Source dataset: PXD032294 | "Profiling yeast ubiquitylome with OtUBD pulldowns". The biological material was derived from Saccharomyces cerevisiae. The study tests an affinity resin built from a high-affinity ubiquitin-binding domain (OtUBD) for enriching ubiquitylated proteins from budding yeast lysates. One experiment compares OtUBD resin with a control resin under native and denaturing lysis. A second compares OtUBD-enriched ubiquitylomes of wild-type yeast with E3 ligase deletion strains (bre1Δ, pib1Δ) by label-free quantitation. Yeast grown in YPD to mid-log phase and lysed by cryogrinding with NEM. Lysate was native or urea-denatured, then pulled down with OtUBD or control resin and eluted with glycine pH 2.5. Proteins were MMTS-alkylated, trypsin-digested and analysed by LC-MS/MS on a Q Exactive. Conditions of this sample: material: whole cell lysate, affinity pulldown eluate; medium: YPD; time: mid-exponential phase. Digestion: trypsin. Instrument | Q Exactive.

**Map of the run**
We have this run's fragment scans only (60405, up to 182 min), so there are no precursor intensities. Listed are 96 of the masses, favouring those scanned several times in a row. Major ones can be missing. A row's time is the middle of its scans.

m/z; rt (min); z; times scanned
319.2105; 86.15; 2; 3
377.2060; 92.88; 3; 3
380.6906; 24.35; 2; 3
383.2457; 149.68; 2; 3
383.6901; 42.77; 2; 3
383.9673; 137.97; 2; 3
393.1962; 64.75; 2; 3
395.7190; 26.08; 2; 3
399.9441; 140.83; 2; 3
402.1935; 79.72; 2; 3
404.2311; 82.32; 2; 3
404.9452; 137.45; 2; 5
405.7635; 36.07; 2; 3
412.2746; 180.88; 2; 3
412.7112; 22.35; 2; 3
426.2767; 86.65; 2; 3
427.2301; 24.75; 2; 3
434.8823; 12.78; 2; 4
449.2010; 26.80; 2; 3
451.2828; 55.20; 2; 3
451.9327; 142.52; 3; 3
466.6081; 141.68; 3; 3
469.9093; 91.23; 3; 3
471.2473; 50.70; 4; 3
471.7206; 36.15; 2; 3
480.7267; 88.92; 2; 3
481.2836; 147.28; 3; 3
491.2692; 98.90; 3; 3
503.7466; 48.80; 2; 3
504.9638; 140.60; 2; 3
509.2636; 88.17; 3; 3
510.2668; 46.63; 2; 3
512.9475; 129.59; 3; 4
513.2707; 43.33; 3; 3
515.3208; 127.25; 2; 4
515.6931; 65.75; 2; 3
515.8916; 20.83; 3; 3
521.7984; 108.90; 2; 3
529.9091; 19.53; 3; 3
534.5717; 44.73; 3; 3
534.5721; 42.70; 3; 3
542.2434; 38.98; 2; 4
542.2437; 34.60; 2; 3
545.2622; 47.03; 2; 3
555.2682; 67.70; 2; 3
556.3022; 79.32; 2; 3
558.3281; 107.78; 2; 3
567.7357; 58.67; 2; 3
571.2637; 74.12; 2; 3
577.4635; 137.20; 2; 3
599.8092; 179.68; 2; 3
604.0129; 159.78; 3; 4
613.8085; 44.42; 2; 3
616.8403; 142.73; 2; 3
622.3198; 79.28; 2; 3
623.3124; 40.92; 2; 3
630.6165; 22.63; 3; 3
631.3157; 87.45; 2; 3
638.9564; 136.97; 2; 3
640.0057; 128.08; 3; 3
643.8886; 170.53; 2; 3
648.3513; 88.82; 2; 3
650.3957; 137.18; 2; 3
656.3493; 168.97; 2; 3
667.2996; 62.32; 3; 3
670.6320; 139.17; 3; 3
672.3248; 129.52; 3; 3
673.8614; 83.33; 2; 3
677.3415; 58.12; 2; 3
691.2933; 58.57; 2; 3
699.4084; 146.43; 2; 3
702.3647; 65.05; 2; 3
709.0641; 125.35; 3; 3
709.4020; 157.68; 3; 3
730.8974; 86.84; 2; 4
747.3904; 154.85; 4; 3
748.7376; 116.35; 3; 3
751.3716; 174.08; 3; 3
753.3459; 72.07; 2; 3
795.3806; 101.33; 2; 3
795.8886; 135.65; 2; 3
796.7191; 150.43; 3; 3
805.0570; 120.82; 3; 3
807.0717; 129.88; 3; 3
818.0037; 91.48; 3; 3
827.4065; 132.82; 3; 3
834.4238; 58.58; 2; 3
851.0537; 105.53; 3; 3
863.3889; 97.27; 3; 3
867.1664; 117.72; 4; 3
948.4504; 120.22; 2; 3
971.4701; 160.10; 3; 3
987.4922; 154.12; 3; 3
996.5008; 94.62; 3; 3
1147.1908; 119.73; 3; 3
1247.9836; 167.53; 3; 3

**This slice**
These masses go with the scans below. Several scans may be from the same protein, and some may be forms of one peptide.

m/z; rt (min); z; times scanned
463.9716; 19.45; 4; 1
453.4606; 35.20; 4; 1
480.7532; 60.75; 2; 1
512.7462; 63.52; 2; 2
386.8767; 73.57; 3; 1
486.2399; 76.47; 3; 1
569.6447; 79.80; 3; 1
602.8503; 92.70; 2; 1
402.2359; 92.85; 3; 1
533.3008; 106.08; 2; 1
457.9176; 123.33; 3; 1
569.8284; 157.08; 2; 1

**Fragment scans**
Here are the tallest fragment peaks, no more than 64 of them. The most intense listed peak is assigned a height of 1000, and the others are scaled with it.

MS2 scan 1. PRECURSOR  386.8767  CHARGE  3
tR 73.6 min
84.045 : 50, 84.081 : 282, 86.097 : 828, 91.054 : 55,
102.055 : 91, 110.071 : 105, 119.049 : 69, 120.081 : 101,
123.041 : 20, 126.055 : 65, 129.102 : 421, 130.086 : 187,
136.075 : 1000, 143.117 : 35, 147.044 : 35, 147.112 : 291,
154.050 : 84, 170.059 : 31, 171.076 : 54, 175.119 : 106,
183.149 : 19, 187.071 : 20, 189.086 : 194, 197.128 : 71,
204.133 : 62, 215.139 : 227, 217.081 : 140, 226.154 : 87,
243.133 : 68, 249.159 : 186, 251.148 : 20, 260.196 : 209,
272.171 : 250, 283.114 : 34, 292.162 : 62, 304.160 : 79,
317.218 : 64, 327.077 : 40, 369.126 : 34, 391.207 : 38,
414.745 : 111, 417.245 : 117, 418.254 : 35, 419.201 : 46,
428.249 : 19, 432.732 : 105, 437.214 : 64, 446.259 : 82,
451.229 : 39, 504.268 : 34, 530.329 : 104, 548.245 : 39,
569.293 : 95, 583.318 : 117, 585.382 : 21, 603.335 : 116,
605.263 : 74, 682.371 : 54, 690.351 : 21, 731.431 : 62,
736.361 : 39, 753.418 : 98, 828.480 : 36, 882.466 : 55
Hits:
1. YLEGLHEGLK	99%
Fragment matches:
84.045 : 50 = imm E-H2O, 84.081 : 282 = imm K-NH3, 86.097 : 828 = imm L/I, 91.054 : 55 = unassigned,
102.055 : 91 = imm E, 110.071 : 105 = imm H, 119.049 : 69 = unassigned, 120.081 : 101 = unassigned,
123.041 : 20 = unassigned, 126.055 : 65 = unassigned, 129.102 : 421 = y1-H2O, 130.086 : 187 = y1-NH3,
136.075 : 1000 = imm Y, 143.117 : 35 = unassigned, 147.044 : 35 = unassigned, 147.112 : 291 = y1,
154.050 : 84 = unassigned, 170.059 : 31 = unassigned, 171.076 : 54 = unassigned, 175.119 : 106 = unassigned,
183.149 : 19 = unassigned, 187.071 : 20 = internal-EG, 189.086 : 194 = unassigned, 197.128 : 71 = unassigned,
204.133 : 62 = unassigned, 215.139 : 227 = internal-LE-CO, 217.081 : 140 = unassigned, 226.154 : 87 = unassigned,
243.133 : 68 = internal-LE, 249.159 : 186 = a2, 251.148 : 20 = internal-LH, 260.196 : 209 = y2,
272.171 : 250 = unassigned, 283.114 : 34 = unassigned, 292.162 : 62 = y5++, 304.160 : 79 = unassigned,
317.218 : 64 = y3, 327.077 : 40 = unassigned, 369.126 : 34 = unassigned, 391.207 : 38 = unassigned,
414.745 : 111 = unassigned, 417.245 : 117 = unassigned, 418.254 : 35 = unassigned, 419.201 : 46 = unassigned,
428.249 : 19 = y4-H2O, 432.732 : 105 = y8-H2O++, 437.214 : 64 = internal-EGLH, 446.259 : 82 = y4,
451.229 : 39 = unassigned, 504.268 : 34 = unassigned, 530.329 : 104 = unassigned, 548.245 : 39 = unassigned,
569.293 : 95 = unassigned, 583.318 : 117 = y5, 585.382 : 21 = unassigned, 603.335 : 116 = unassigned,
605.263 : 74 = unassigned, 682.371 : 54 = unassigned, 690.351 : 21 = unassigned, 731.431 : 62 = unassigned,
736.361 : 39 = unassigned, 753.418 : 98 = y7, 828.480 : 36 = unassigned, 882.466 : 55 = y8
Likely co-fragmented peptide: SELPKVEDLK [z=3] - b2 217.081 | y4 504.268 | y5 603.335 | y6 731.431 | y7 828.480

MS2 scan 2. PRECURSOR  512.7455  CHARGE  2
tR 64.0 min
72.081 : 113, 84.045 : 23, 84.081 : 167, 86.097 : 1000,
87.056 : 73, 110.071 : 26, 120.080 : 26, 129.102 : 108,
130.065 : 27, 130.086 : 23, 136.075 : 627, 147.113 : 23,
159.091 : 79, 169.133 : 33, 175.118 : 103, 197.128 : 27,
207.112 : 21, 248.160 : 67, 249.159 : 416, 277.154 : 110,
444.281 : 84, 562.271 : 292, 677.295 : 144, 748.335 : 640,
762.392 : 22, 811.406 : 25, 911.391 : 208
Hits:
1. IYADSNWR	99%
Fragment matches:
72.081 : 113 = unassigned, 84.045 : 23 = unassigned, 84.081 : 167 = unassigned, 86.097 : 1000 = imm L/I,
87.056 : 73 = imm N, 110.071 : 26 = unassigned, 120.080 : 26 = unassigned, 129.102 : 108 = unassigned,
130.065 : 27 = unassigned, 130.086 : 23 = unassigned, 136.075 : 627 = imm Y, 147.113 : 23 = unassigned,
159.091 : 79 = imm W, 169.133 : 33 = unassigned, 175.118 : 103 = y1, 197.128 : 27 = unassigned,
207.112 : 21 = unassigned, 248.160 : 67 = unassigned, 249.159 : 416 = a2, 277.154 : 110 = b2,
444.281 : 84 = unassigned, 562.271 : 292 = y4, 677.295 : 144 = y5, 748.335 : 640 = y6,
762.392 : 22 = unassigned, 811.406 : 25 = unassigned, 911.391 : 208 = y7

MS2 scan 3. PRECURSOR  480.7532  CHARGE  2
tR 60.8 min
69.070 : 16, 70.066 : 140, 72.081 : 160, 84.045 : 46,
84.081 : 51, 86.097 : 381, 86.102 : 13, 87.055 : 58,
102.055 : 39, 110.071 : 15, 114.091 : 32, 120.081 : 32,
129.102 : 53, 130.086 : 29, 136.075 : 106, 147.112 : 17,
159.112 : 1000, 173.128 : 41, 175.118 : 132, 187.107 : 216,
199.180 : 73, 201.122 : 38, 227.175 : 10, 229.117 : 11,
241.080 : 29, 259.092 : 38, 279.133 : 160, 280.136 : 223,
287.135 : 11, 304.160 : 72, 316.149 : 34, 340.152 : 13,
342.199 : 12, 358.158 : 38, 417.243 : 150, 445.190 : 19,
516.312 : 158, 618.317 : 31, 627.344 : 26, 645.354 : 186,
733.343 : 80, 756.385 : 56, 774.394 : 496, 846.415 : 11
Hits:
1. SVEEVIER	99%
Fragment matches:
69.070 : 16 = unassigned, 70.066 : 140 = unassigned, 72.081 : 160 = imm V, 84.045 : 46 = imm E-H2O,
84.081 : 51 = unassigned, 86.097 : 381 = imm L/I, 86.102 : 13 = unassigned, 87.055 : 58 = unassigned,
102.055 : 39 = imm E, 110.071 : 15 = unassigned, 114.091 : 32 = unassigned, 120.081 : 32 = unassigned,
129.102 : 53 = unassigned, 130.086 : 29 = unassigned, 136.075 : 106 = unassigned, 147.112 : 17 = unassigned,
159.112 : 1000 = a2, 173.128 : 41 = unassigned, 175.118 : 132 = y1, 187.107 : 216 = b2,
199.180 : 73 = unassigned, 201.122 : 38 = internal-VE-CO, 227.175 : 10 = unassigned, 229.117 : 11 = internal-VE,
241.080 : 29 = internal-EE-H2O, 259.092 : 38 = internal-EE, 279.133 : 160 = unassigned, 280.136 : 223 = unassigned,
287.135 : 11 = y2-NH3, 304.160 : 72 = y2, 316.149 : 34 = b3, 340.152 : 13 = unassigned,
342.199 : 12 = internal-EVI, 358.158 : 38 = internal-VEE, 417.243 : 150 = y3, 445.190 : 19 = b4,
516.312 : 158 = y4, 618.317 : 31 = unassigned, 627.344 : 26 = y5-H2O, 645.354 : 186 = y5,
733.343 : 80 = unassigned, 756.385 : 56 = y6-H2O, 774.394 : 496 = y6, 846.415 : 11 = unassigned

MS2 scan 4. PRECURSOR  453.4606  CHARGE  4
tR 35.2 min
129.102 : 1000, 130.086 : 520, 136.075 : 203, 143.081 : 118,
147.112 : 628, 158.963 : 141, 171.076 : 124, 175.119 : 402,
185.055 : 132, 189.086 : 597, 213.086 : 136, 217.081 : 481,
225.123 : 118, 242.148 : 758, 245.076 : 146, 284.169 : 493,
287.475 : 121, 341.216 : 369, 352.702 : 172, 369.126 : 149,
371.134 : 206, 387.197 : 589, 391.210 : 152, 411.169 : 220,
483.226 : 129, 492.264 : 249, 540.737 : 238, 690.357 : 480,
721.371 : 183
Hits:
1. IQVSDTSDDETQAHHK	99%
Fragment matches:
129.102 : 1000 = y1-H2O, 130.086 : 520 = y1-NH3, 136.075 : 203 = unassigned, 143.081 : 118 = unassigned,
147.112 : 628 = y1, 158.963 : 141 = unassigned, 171.076 : 124 = unassigned, 175.119 : 402 = unassigned,
185.055 : 132 = unassigned, 189.086 : 597 = unassigned, 213.086 : 136 = unassigned, 217.081 : 481 = unassigned,
225.123 : 118 = b2-NH3, 242.148 : 758 = b2, 245.076 : 146 = unassigned, 284.169 : 493 = y2,
287.475 : 121 = unassigned, 341.216 : 369 = b3, 352.702 : 172 = unassigned, 369.126 : 149 = unassigned,
371.134 : 206 = unassigned, 387.197 : 589 = unassigned, 391.210 : 152 = unassigned, 411.169 : 220 = unassigned,
483.226 : 129 = y8++, 492.264 : 249 = y4, 540.737 : 238 = y9++, 690.357 : 480 = unassigned,
721.371 : 183 = y6

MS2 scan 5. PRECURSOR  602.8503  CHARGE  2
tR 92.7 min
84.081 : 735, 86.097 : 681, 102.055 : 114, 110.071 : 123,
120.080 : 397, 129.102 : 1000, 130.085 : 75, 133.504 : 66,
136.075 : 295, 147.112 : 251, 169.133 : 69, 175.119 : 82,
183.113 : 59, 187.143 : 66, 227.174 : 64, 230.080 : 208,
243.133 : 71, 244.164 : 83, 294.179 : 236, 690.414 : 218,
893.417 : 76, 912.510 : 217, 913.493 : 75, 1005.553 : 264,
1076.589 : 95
Hits:
1. KADSLPVTVFK	99%
Fragment matches:
84.081 : 735 = imm K-NH3, 86.097 : 681 = imm L/I, 102.055 : 114 = unassigned, 110.071 : 123 = unassigned,
120.080 : 397 = imm F, 129.102 : 1000 = y1-H2O, 130.085 : 75 = y1-NH3, 133.504 : 66 = unassigned,
136.075 : 295 = unassigned, 147.112 : 251 = y1, 169.133 : 69 = unassigned, 175.119 : 82 = unassigned,
183.113 : 59 = b2-NH3, 187.143 : 66 = unassigned, 227.174 : 64 = unassigned, 230.080 : 208 = unassigned,
243.133 : 71 = unassigned, 244.164 : 83 = unassigned, 294.179 : 236 = y2, 690.414 : 218 = y6,
893.417 : 76 = unassigned, 912.510 : 217 = unassigned, 913.493 : 75 = unassigned, 1005.553 : 264 = y9,
1076.589 : 95 = y10

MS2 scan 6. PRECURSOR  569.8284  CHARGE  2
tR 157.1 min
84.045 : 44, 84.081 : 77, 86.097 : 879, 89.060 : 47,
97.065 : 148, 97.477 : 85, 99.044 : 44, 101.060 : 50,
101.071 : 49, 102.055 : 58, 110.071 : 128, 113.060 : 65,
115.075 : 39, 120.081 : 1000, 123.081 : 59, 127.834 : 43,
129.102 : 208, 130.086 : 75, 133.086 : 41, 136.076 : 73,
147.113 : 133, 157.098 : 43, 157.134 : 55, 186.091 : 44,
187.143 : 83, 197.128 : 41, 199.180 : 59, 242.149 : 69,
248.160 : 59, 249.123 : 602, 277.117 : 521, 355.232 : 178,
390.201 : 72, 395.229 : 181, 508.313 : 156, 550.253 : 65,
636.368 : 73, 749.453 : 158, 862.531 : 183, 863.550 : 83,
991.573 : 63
Hits:
1. FELIQIFTK	99%
Fragment matches:
84.045 : 44 = imm E-H2O, 84.081 : 77 = imm K-NH3, 86.097 : 879 = imm L/I, 89.060 : 47 = unassigned,
97.065 : 148 = unassigned, 97.477 : 85 = unassigned, 99.044 : 44 = unassigned, 101.060 : 50 = unassigned,
101.071 : 49 = imm Q, 102.055 : 58 = imm E, 110.071 : 128 = unassigned, 113.060 : 65 = unassigned,
115.075 : 39 = unassigned, 120.081 : 1000 = imm F, 123.081 : 59 = unassigned, 127.834 : 43 = unassigned,
129.102 : 208 = y1-H2O, 130.086 : 75 = y1-NH3, 133.086 : 41 = unassigned, 136.076 : 73 = unassigned,
147.113 : 133 = y1, 157.098 : 43 = unassigned, 157.134 : 55 = unassigned, 186.091 : 44 = unassigned,
187.143 : 83 = unassigned, 197.128 : 41 = unassigned, 199.180 : 59 = unassigned, 242.149 : 69 = internal-IQ,
248.160 : 59 = y2, 249.123 : 602 = a2, 277.117 : 521 = b2, 355.232 : 178 = internal-LIQ,
390.201 : 72 = b3, 395.229 : 181 = y3, 508.313 : 156 = y4, 550.253 : 65 = unassigned,
636.368 : 73 = y5, 749.453 : 158 = y6, 862.531 : 183 = y7, 863.550 : 83 = unassigned,
991.573 : 63 = y8

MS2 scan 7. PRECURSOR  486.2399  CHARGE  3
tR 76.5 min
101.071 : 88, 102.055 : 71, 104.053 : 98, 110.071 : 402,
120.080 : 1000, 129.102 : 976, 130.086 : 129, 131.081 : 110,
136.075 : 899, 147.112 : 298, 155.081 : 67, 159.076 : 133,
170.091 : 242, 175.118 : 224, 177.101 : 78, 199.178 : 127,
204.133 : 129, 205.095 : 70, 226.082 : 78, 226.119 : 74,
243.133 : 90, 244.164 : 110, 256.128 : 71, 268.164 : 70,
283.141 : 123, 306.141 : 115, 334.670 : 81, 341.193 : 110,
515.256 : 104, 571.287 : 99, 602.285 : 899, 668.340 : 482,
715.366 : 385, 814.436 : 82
Hits:
1. TGFYSSVISSSHGK	99%
Fragment matches:
101.071 : 88 = unassigned, 102.055 : 71 = unassigned, 104.053 : 98 = unassigned, 110.071 : 402 = imm H,
120.080 : 1000 = imm F, 129.102 : 976 = y1-H2O, 130.086 : 129 = y1-NH3, 131.081 : 110 = a2,
136.075 : 899 = imm Y, 147.112 : 298 = y1, 155.081 : 67 = unassigned, 159.076 : 133 = b2,
170.091 : 242 = unassigned, 175.118 : 224 = unassigned, 177.101 : 78 = internal-GF-CO, 199.178 : 127 = unassigned,
204.133 : 129 = y2, 205.095 : 70 = internal-GF, 226.082 : 78 = unassigned, 226.119 : 74 = unassigned,
243.133 : 90 = unassigned, 244.164 : 110 = unassigned, 256.128 : 71 = unassigned, 268.164 : 70 = unassigned,
283.141 : 123 = unassigned, 306.141 : 115 = b3, 334.670 : 81 = unassigned, 341.193 : 110 = y3,
515.256 : 104 = y5, 571.287 : 99 = unassigned, 602.285 : 899 = y6, 668.340 : 482 = unassigned,
715.366 : 385 = y7, 814.436 : 82 = y8

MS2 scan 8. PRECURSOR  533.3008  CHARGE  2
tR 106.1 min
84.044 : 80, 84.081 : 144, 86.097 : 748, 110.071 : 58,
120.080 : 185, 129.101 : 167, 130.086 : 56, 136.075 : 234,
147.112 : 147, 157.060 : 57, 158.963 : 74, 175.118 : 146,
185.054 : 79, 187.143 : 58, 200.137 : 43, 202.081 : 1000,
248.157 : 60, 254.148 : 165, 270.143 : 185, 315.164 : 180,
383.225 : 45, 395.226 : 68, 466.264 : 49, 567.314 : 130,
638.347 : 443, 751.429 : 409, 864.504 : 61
Hits:
1. SNILATAFTK	99%
Fragment matches:
84.044 : 80 = unassigned, 84.081 : 144 = imm K-NH3, 86.097 : 748 = imm L/I, 110.071 : 58 = unassigned,
120.080 : 185 = imm F, 129.101 : 167 = y1-H2O, 130.086 : 56 = y1-NH3, 136.075 : 234 = unassigned,
147.112 : 147 = y1, 157.060 : 57 = unassigned, 158.963 : 74 = unassigned, 175.118 : 146 = unassigned,
185.054 : 79 = b2-NH3, 187.143 : 58 = unassigned, 200.137 : 43 = unassigned, 202.081 : 1000 = b2,
248.157 : 60 = y2, 254.148 : 165 = unassigned, 270.143 : 185 = unassigned, 315.164 : 180 = b3,
383.225 : 45 = unassigned, 395.226 : 68 = y3, 466.264 : 49 = y4, 567.314 : 130 = y5,
638.347 : 443 = y6, 751.429 : 409 = y7, 864.504 : 61 = unassigned

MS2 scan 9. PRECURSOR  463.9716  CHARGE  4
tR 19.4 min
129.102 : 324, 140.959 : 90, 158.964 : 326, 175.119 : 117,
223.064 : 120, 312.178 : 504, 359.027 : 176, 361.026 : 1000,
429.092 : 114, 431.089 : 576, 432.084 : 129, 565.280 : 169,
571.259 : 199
Hits:
1. AKNNHISASGNSTSGDHR	60%
2. something else	40%
Fragment matches:
129.102 : 324 = unassigned, 140.959 : 90 = unassigned, 158.964 : 326 = unassigned, 175.119 : 117 = y1,
223.064 : 120 = unassigned, 312.178 : 504 = y2, 359.027 : 176 = unassigned, 361.026 : 1000 = unassigned,
429.092 : 114 = unassigned, 431.089 : 576 = unassigned, 432.084 : 129 = unassigned, 565.280 : 169 = b5,
571.259 : 199 = y5

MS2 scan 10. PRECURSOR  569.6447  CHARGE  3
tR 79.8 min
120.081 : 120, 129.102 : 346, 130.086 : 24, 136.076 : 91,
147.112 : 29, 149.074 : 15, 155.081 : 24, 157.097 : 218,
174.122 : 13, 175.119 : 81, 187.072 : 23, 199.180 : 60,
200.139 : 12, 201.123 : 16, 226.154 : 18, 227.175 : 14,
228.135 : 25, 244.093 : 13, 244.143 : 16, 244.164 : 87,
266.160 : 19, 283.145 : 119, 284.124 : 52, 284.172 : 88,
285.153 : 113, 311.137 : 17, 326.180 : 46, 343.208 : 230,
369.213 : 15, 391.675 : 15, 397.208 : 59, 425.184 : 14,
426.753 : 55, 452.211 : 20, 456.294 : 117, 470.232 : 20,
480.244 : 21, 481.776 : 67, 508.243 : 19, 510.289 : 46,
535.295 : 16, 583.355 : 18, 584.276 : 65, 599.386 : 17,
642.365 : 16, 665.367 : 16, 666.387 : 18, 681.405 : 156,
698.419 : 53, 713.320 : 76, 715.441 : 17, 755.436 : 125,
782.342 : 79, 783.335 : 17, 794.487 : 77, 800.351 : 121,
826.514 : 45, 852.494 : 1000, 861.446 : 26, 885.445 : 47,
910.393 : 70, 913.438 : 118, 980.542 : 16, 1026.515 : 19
Hits:
1. RSPENESLILNAVHK	99%
Fragment matches:
120.081 : 120 = unassigned, 129.102 : 346 = y1-H2O, 130.086 : 24 = y1-NH3, 136.076 : 91 = unassigned,
147.112 : 29 = y1, 149.074 : 15 = unassigned, 155.081 : 24 = unassigned, 157.097 : 218 = unassigned,
174.122 : 13 = unassigned, 175.119 : 81 = unassigned, 187.072 : 23 = unassigned, 199.180 : 60 = unassigned,
200.139 : 12 = unassigned, 201.123 : 16 = unassigned, 226.154 : 18 = unassigned, 227.175 : 14 = unassigned,
228.135 : 25 = unassigned, 244.093 : 13 = unassigned, 244.143 : 16 = b2, 244.164 : 87 = unassigned,
266.160 : 19 = y2-H2O, 283.145 : 119 = unassigned, 284.124 : 52 = unassigned, 284.172 : 88 = y2,
285.153 : 113 = unassigned, 311.137 : 17 = unassigned, 326.180 : 46 = unassigned, 343.208 : 230 = unassigned,
369.213 : 15 = unassigned, 391.675 : 15 = b7-H2O++, 397.208 : 59 = unassigned, 425.184 : 14 = unassigned,
426.753 : 55 = unassigned, 452.211 : 20 = unassigned, 456.294 : 117 = unassigned, 470.232 : 20 = b4,
480.244 : 21 = unassigned, 481.776 : 67 = unassigned, 508.243 : 19 = unassigned, 510.289 : 46 = unassigned,
535.295 : 16 = unassigned, 583.355 : 18 = unassigned, 584.276 : 65 = b5, 599.386 : 17 = unassigned,
642.365 : 16 = unassigned, 665.367 : 16 = unassigned, 666.387 : 18 = unassigned, 681.405 : 156 = y6,
698.419 : 53 = unassigned, 713.320 : 76 = b6, 715.441 : 17 = unassigned, 755.436 : 125 = unassigned,
782.342 : 79 = b7-H2O, 783.335 : 17 = b7-NH3, 794.487 : 77 = y7, 800.351 : 121 = b7,
826.514 : 45 = unassigned, 852.494 : 1000 = unassigned, 861.446 : 26 = unassigned, 885.445 : 47 = a8,
910.393 : 70 = unassigned, 913.438 : 118 = b8, 980.542 : 16 = unassigned, 1026.515 : 19 = b9

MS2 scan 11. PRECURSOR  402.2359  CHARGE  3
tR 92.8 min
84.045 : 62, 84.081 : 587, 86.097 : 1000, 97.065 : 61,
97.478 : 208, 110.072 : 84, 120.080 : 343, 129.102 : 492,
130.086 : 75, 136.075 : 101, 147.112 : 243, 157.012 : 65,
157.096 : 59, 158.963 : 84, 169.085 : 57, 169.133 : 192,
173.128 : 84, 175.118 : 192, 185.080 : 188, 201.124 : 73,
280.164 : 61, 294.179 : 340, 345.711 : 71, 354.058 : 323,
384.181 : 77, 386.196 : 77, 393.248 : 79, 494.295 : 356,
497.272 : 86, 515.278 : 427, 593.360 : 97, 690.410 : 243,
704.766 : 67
The same neutral mass as scan 5, at another charge and at about the same time. The peaks in common include scan 5's y1, y2 and y6.
Hits:
1. KADSLPVTVFK	99%
Fragment matches:
84.045 : 62 = unassigned, 84.081 : 587 = imm K-NH3, 86.097 : 1000 = imm L/I, 97.065 : 61 = unassigned,
97.478 : 208 = unassigned, 110.072 : 84 = unassigned, 120.080 : 343 = imm F, 129.102 : 492 = y1-H2O,
130.086 : 75 = y1-NH3, 136.075 : 101 = unassigned, 147.112 : 243 = y1, 157.012 : 65 = unassigned,
157.096 : 59 = unassigned, 158.963 : 84 = unassigned, 169.085 : 57 = unassigned, 169.133 : 192 = unassigned,
173.128 : 84 = internal-SL-CO, 175.118 : 192 = unassigned, 185.080 : 188 = unassigned, 201.124 : 73 = internal-SL,
280.164 : 61 = unassigned, 294.179 : 340 = y2, 345.711 : 71 = y6++, 354.058 : 323 = unassigned,
384.181 : 77 = b4-H2O, 386.196 : 77 = unassigned, 393.248 : 79 = y3, 494.295 : 356 = y4,
497.272 : 86 = b5-H2O, 515.278 : 427 = b5, 593.360 : 97 = y5, 690.410 : 243 = y6,
704.766 : 67 = unassigned

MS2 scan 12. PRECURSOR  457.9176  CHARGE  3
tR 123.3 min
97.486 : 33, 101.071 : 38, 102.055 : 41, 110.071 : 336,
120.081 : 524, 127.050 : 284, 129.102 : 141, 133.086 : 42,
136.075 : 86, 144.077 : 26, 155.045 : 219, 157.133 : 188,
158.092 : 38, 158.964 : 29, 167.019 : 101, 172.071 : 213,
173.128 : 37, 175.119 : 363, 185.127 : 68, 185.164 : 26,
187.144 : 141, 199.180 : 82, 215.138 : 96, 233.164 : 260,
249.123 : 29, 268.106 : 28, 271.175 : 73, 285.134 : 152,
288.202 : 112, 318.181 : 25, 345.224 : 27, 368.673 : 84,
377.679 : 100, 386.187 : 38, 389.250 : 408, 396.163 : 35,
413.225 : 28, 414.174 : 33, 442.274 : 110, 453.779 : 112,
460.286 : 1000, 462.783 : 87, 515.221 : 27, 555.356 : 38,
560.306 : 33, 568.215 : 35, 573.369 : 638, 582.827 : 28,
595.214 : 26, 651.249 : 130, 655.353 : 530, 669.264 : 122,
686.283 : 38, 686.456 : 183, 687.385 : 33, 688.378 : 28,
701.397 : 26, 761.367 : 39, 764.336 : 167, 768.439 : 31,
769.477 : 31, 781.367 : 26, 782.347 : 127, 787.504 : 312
Hits:
1. GNEFHTILATLR	99%
Fragment matches:
97.486 : 33 = unassigned, 101.071 : 38 = unassigned, 102.055 : 41 = imm E, 110.071 : 336 = imm H,
120.081 : 524 = imm F, 127.050 : 284 = unassigned, 129.102 : 141 = unassigned, 133.086 : 42 = unassigned,
136.075 : 86 = unassigned, 144.077 : 26 = a2, 155.045 : 219 = b2-NH3, 157.133 : 188 = internal-LA-CO,
158.092 : 38 = y1-NH3, 158.964 : 29 = unassigned, 167.019 : 101 = unassigned, 172.071 : 213 = b2,
173.128 : 37 = unassigned, 175.119 : 363 = y1, 185.127 : 68 = internal-LA, 185.164 : 26 = unassigned,
187.144 : 141 = internal-TI-CO, 199.180 : 82 = unassigned, 215.138 : 96 = internal-TI, 233.164 : 260 = unassigned,
249.123 : 29 = unassigned, 268.106 : 28 = unassigned, 271.175 : 73 = y2-NH3, 285.134 : 152 = internal-FH,
288.202 : 112 = y2, 318.181 : 25 = unassigned, 345.224 : 27 = unassigned, 368.673 : 84 = unassigned,
377.679 : 100 = unassigned, 386.187 : 38 = unassigned, 389.250 : 408 = y3, 396.163 : 35 = internal-EFH-H2O,
413.225 : 28 = unassigned, 414.174 : 33 = internal-EFH, 442.274 : 110 = y4-H2O, 453.779 : 112 = y8-H2O++,
460.286 : 1000 = y4, 462.783 : 87 = y8++, 515.221 : 27 = internal-EFHT, 555.356 : 38 = y5-H2O,
560.306 : 33 = unassigned, 568.215 : 35 = b5-NH3, 573.369 : 638 = y5, 582.827 : 28 = unassigned,
595.214 : 26 = unassigned, 651.249 : 130 = unassigned, 655.353 : 530 = unassigned, 669.264 : 122 = b6-NH3,
686.283 : 38 = b6, 686.456 : 183 = y6, 687.385 : 33 = unassigned, 688.378 : 28 = unassigned,
701.397 : 26 = unassigned, 761.367 : 39 = unassigned, 764.336 : 167 = unassigned, 768.439 : 31 = unassigned,
769.477 : 31 = unassigned, 781.367 : 26 = b7-H2O, 782.347 : 127 = b7-NH3, 787.504 : 312 = y7

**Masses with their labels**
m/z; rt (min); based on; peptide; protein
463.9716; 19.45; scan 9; AKNNHISASGNSTSGDHR (uncertain); VNX1, if the peptide is right
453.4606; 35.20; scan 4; IQVSDTSDDETQAHHK; RIX1
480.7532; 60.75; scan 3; SVEEVIER; RIX1
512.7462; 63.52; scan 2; IYADSNWR; RIX1
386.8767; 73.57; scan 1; YLEGLHEGLK; VNX1
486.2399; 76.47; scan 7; TGFYSSVISSSHGK; RIX1
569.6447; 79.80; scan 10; RSPENESLILNAVHK; CEX1
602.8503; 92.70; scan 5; KADSLPVTVFK; CEX1
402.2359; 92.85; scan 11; KADSLPVTVFK; CEX1
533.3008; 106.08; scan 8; SNILATAFTK; CEX1
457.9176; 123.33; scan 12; GNEFHTILATLR; RIX1
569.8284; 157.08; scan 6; FELIQIFTK; NMT1

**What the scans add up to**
- Scans 2, 3, 4, 7 and 12: 5 peptides of Pre-rRNA-processing protein RIX1 (RIX1, P38883). These scans cover residues 20-31, 101-114, 221-244 and 688-695 of its 763 residues.
- Scans 5, 8, 10 and 11: 3 peptides of Cytoplasmic export protein 1 (CEX1, Q12453). These scans cover residues 38-48, 51-65 and 462-471 of its 761 residues.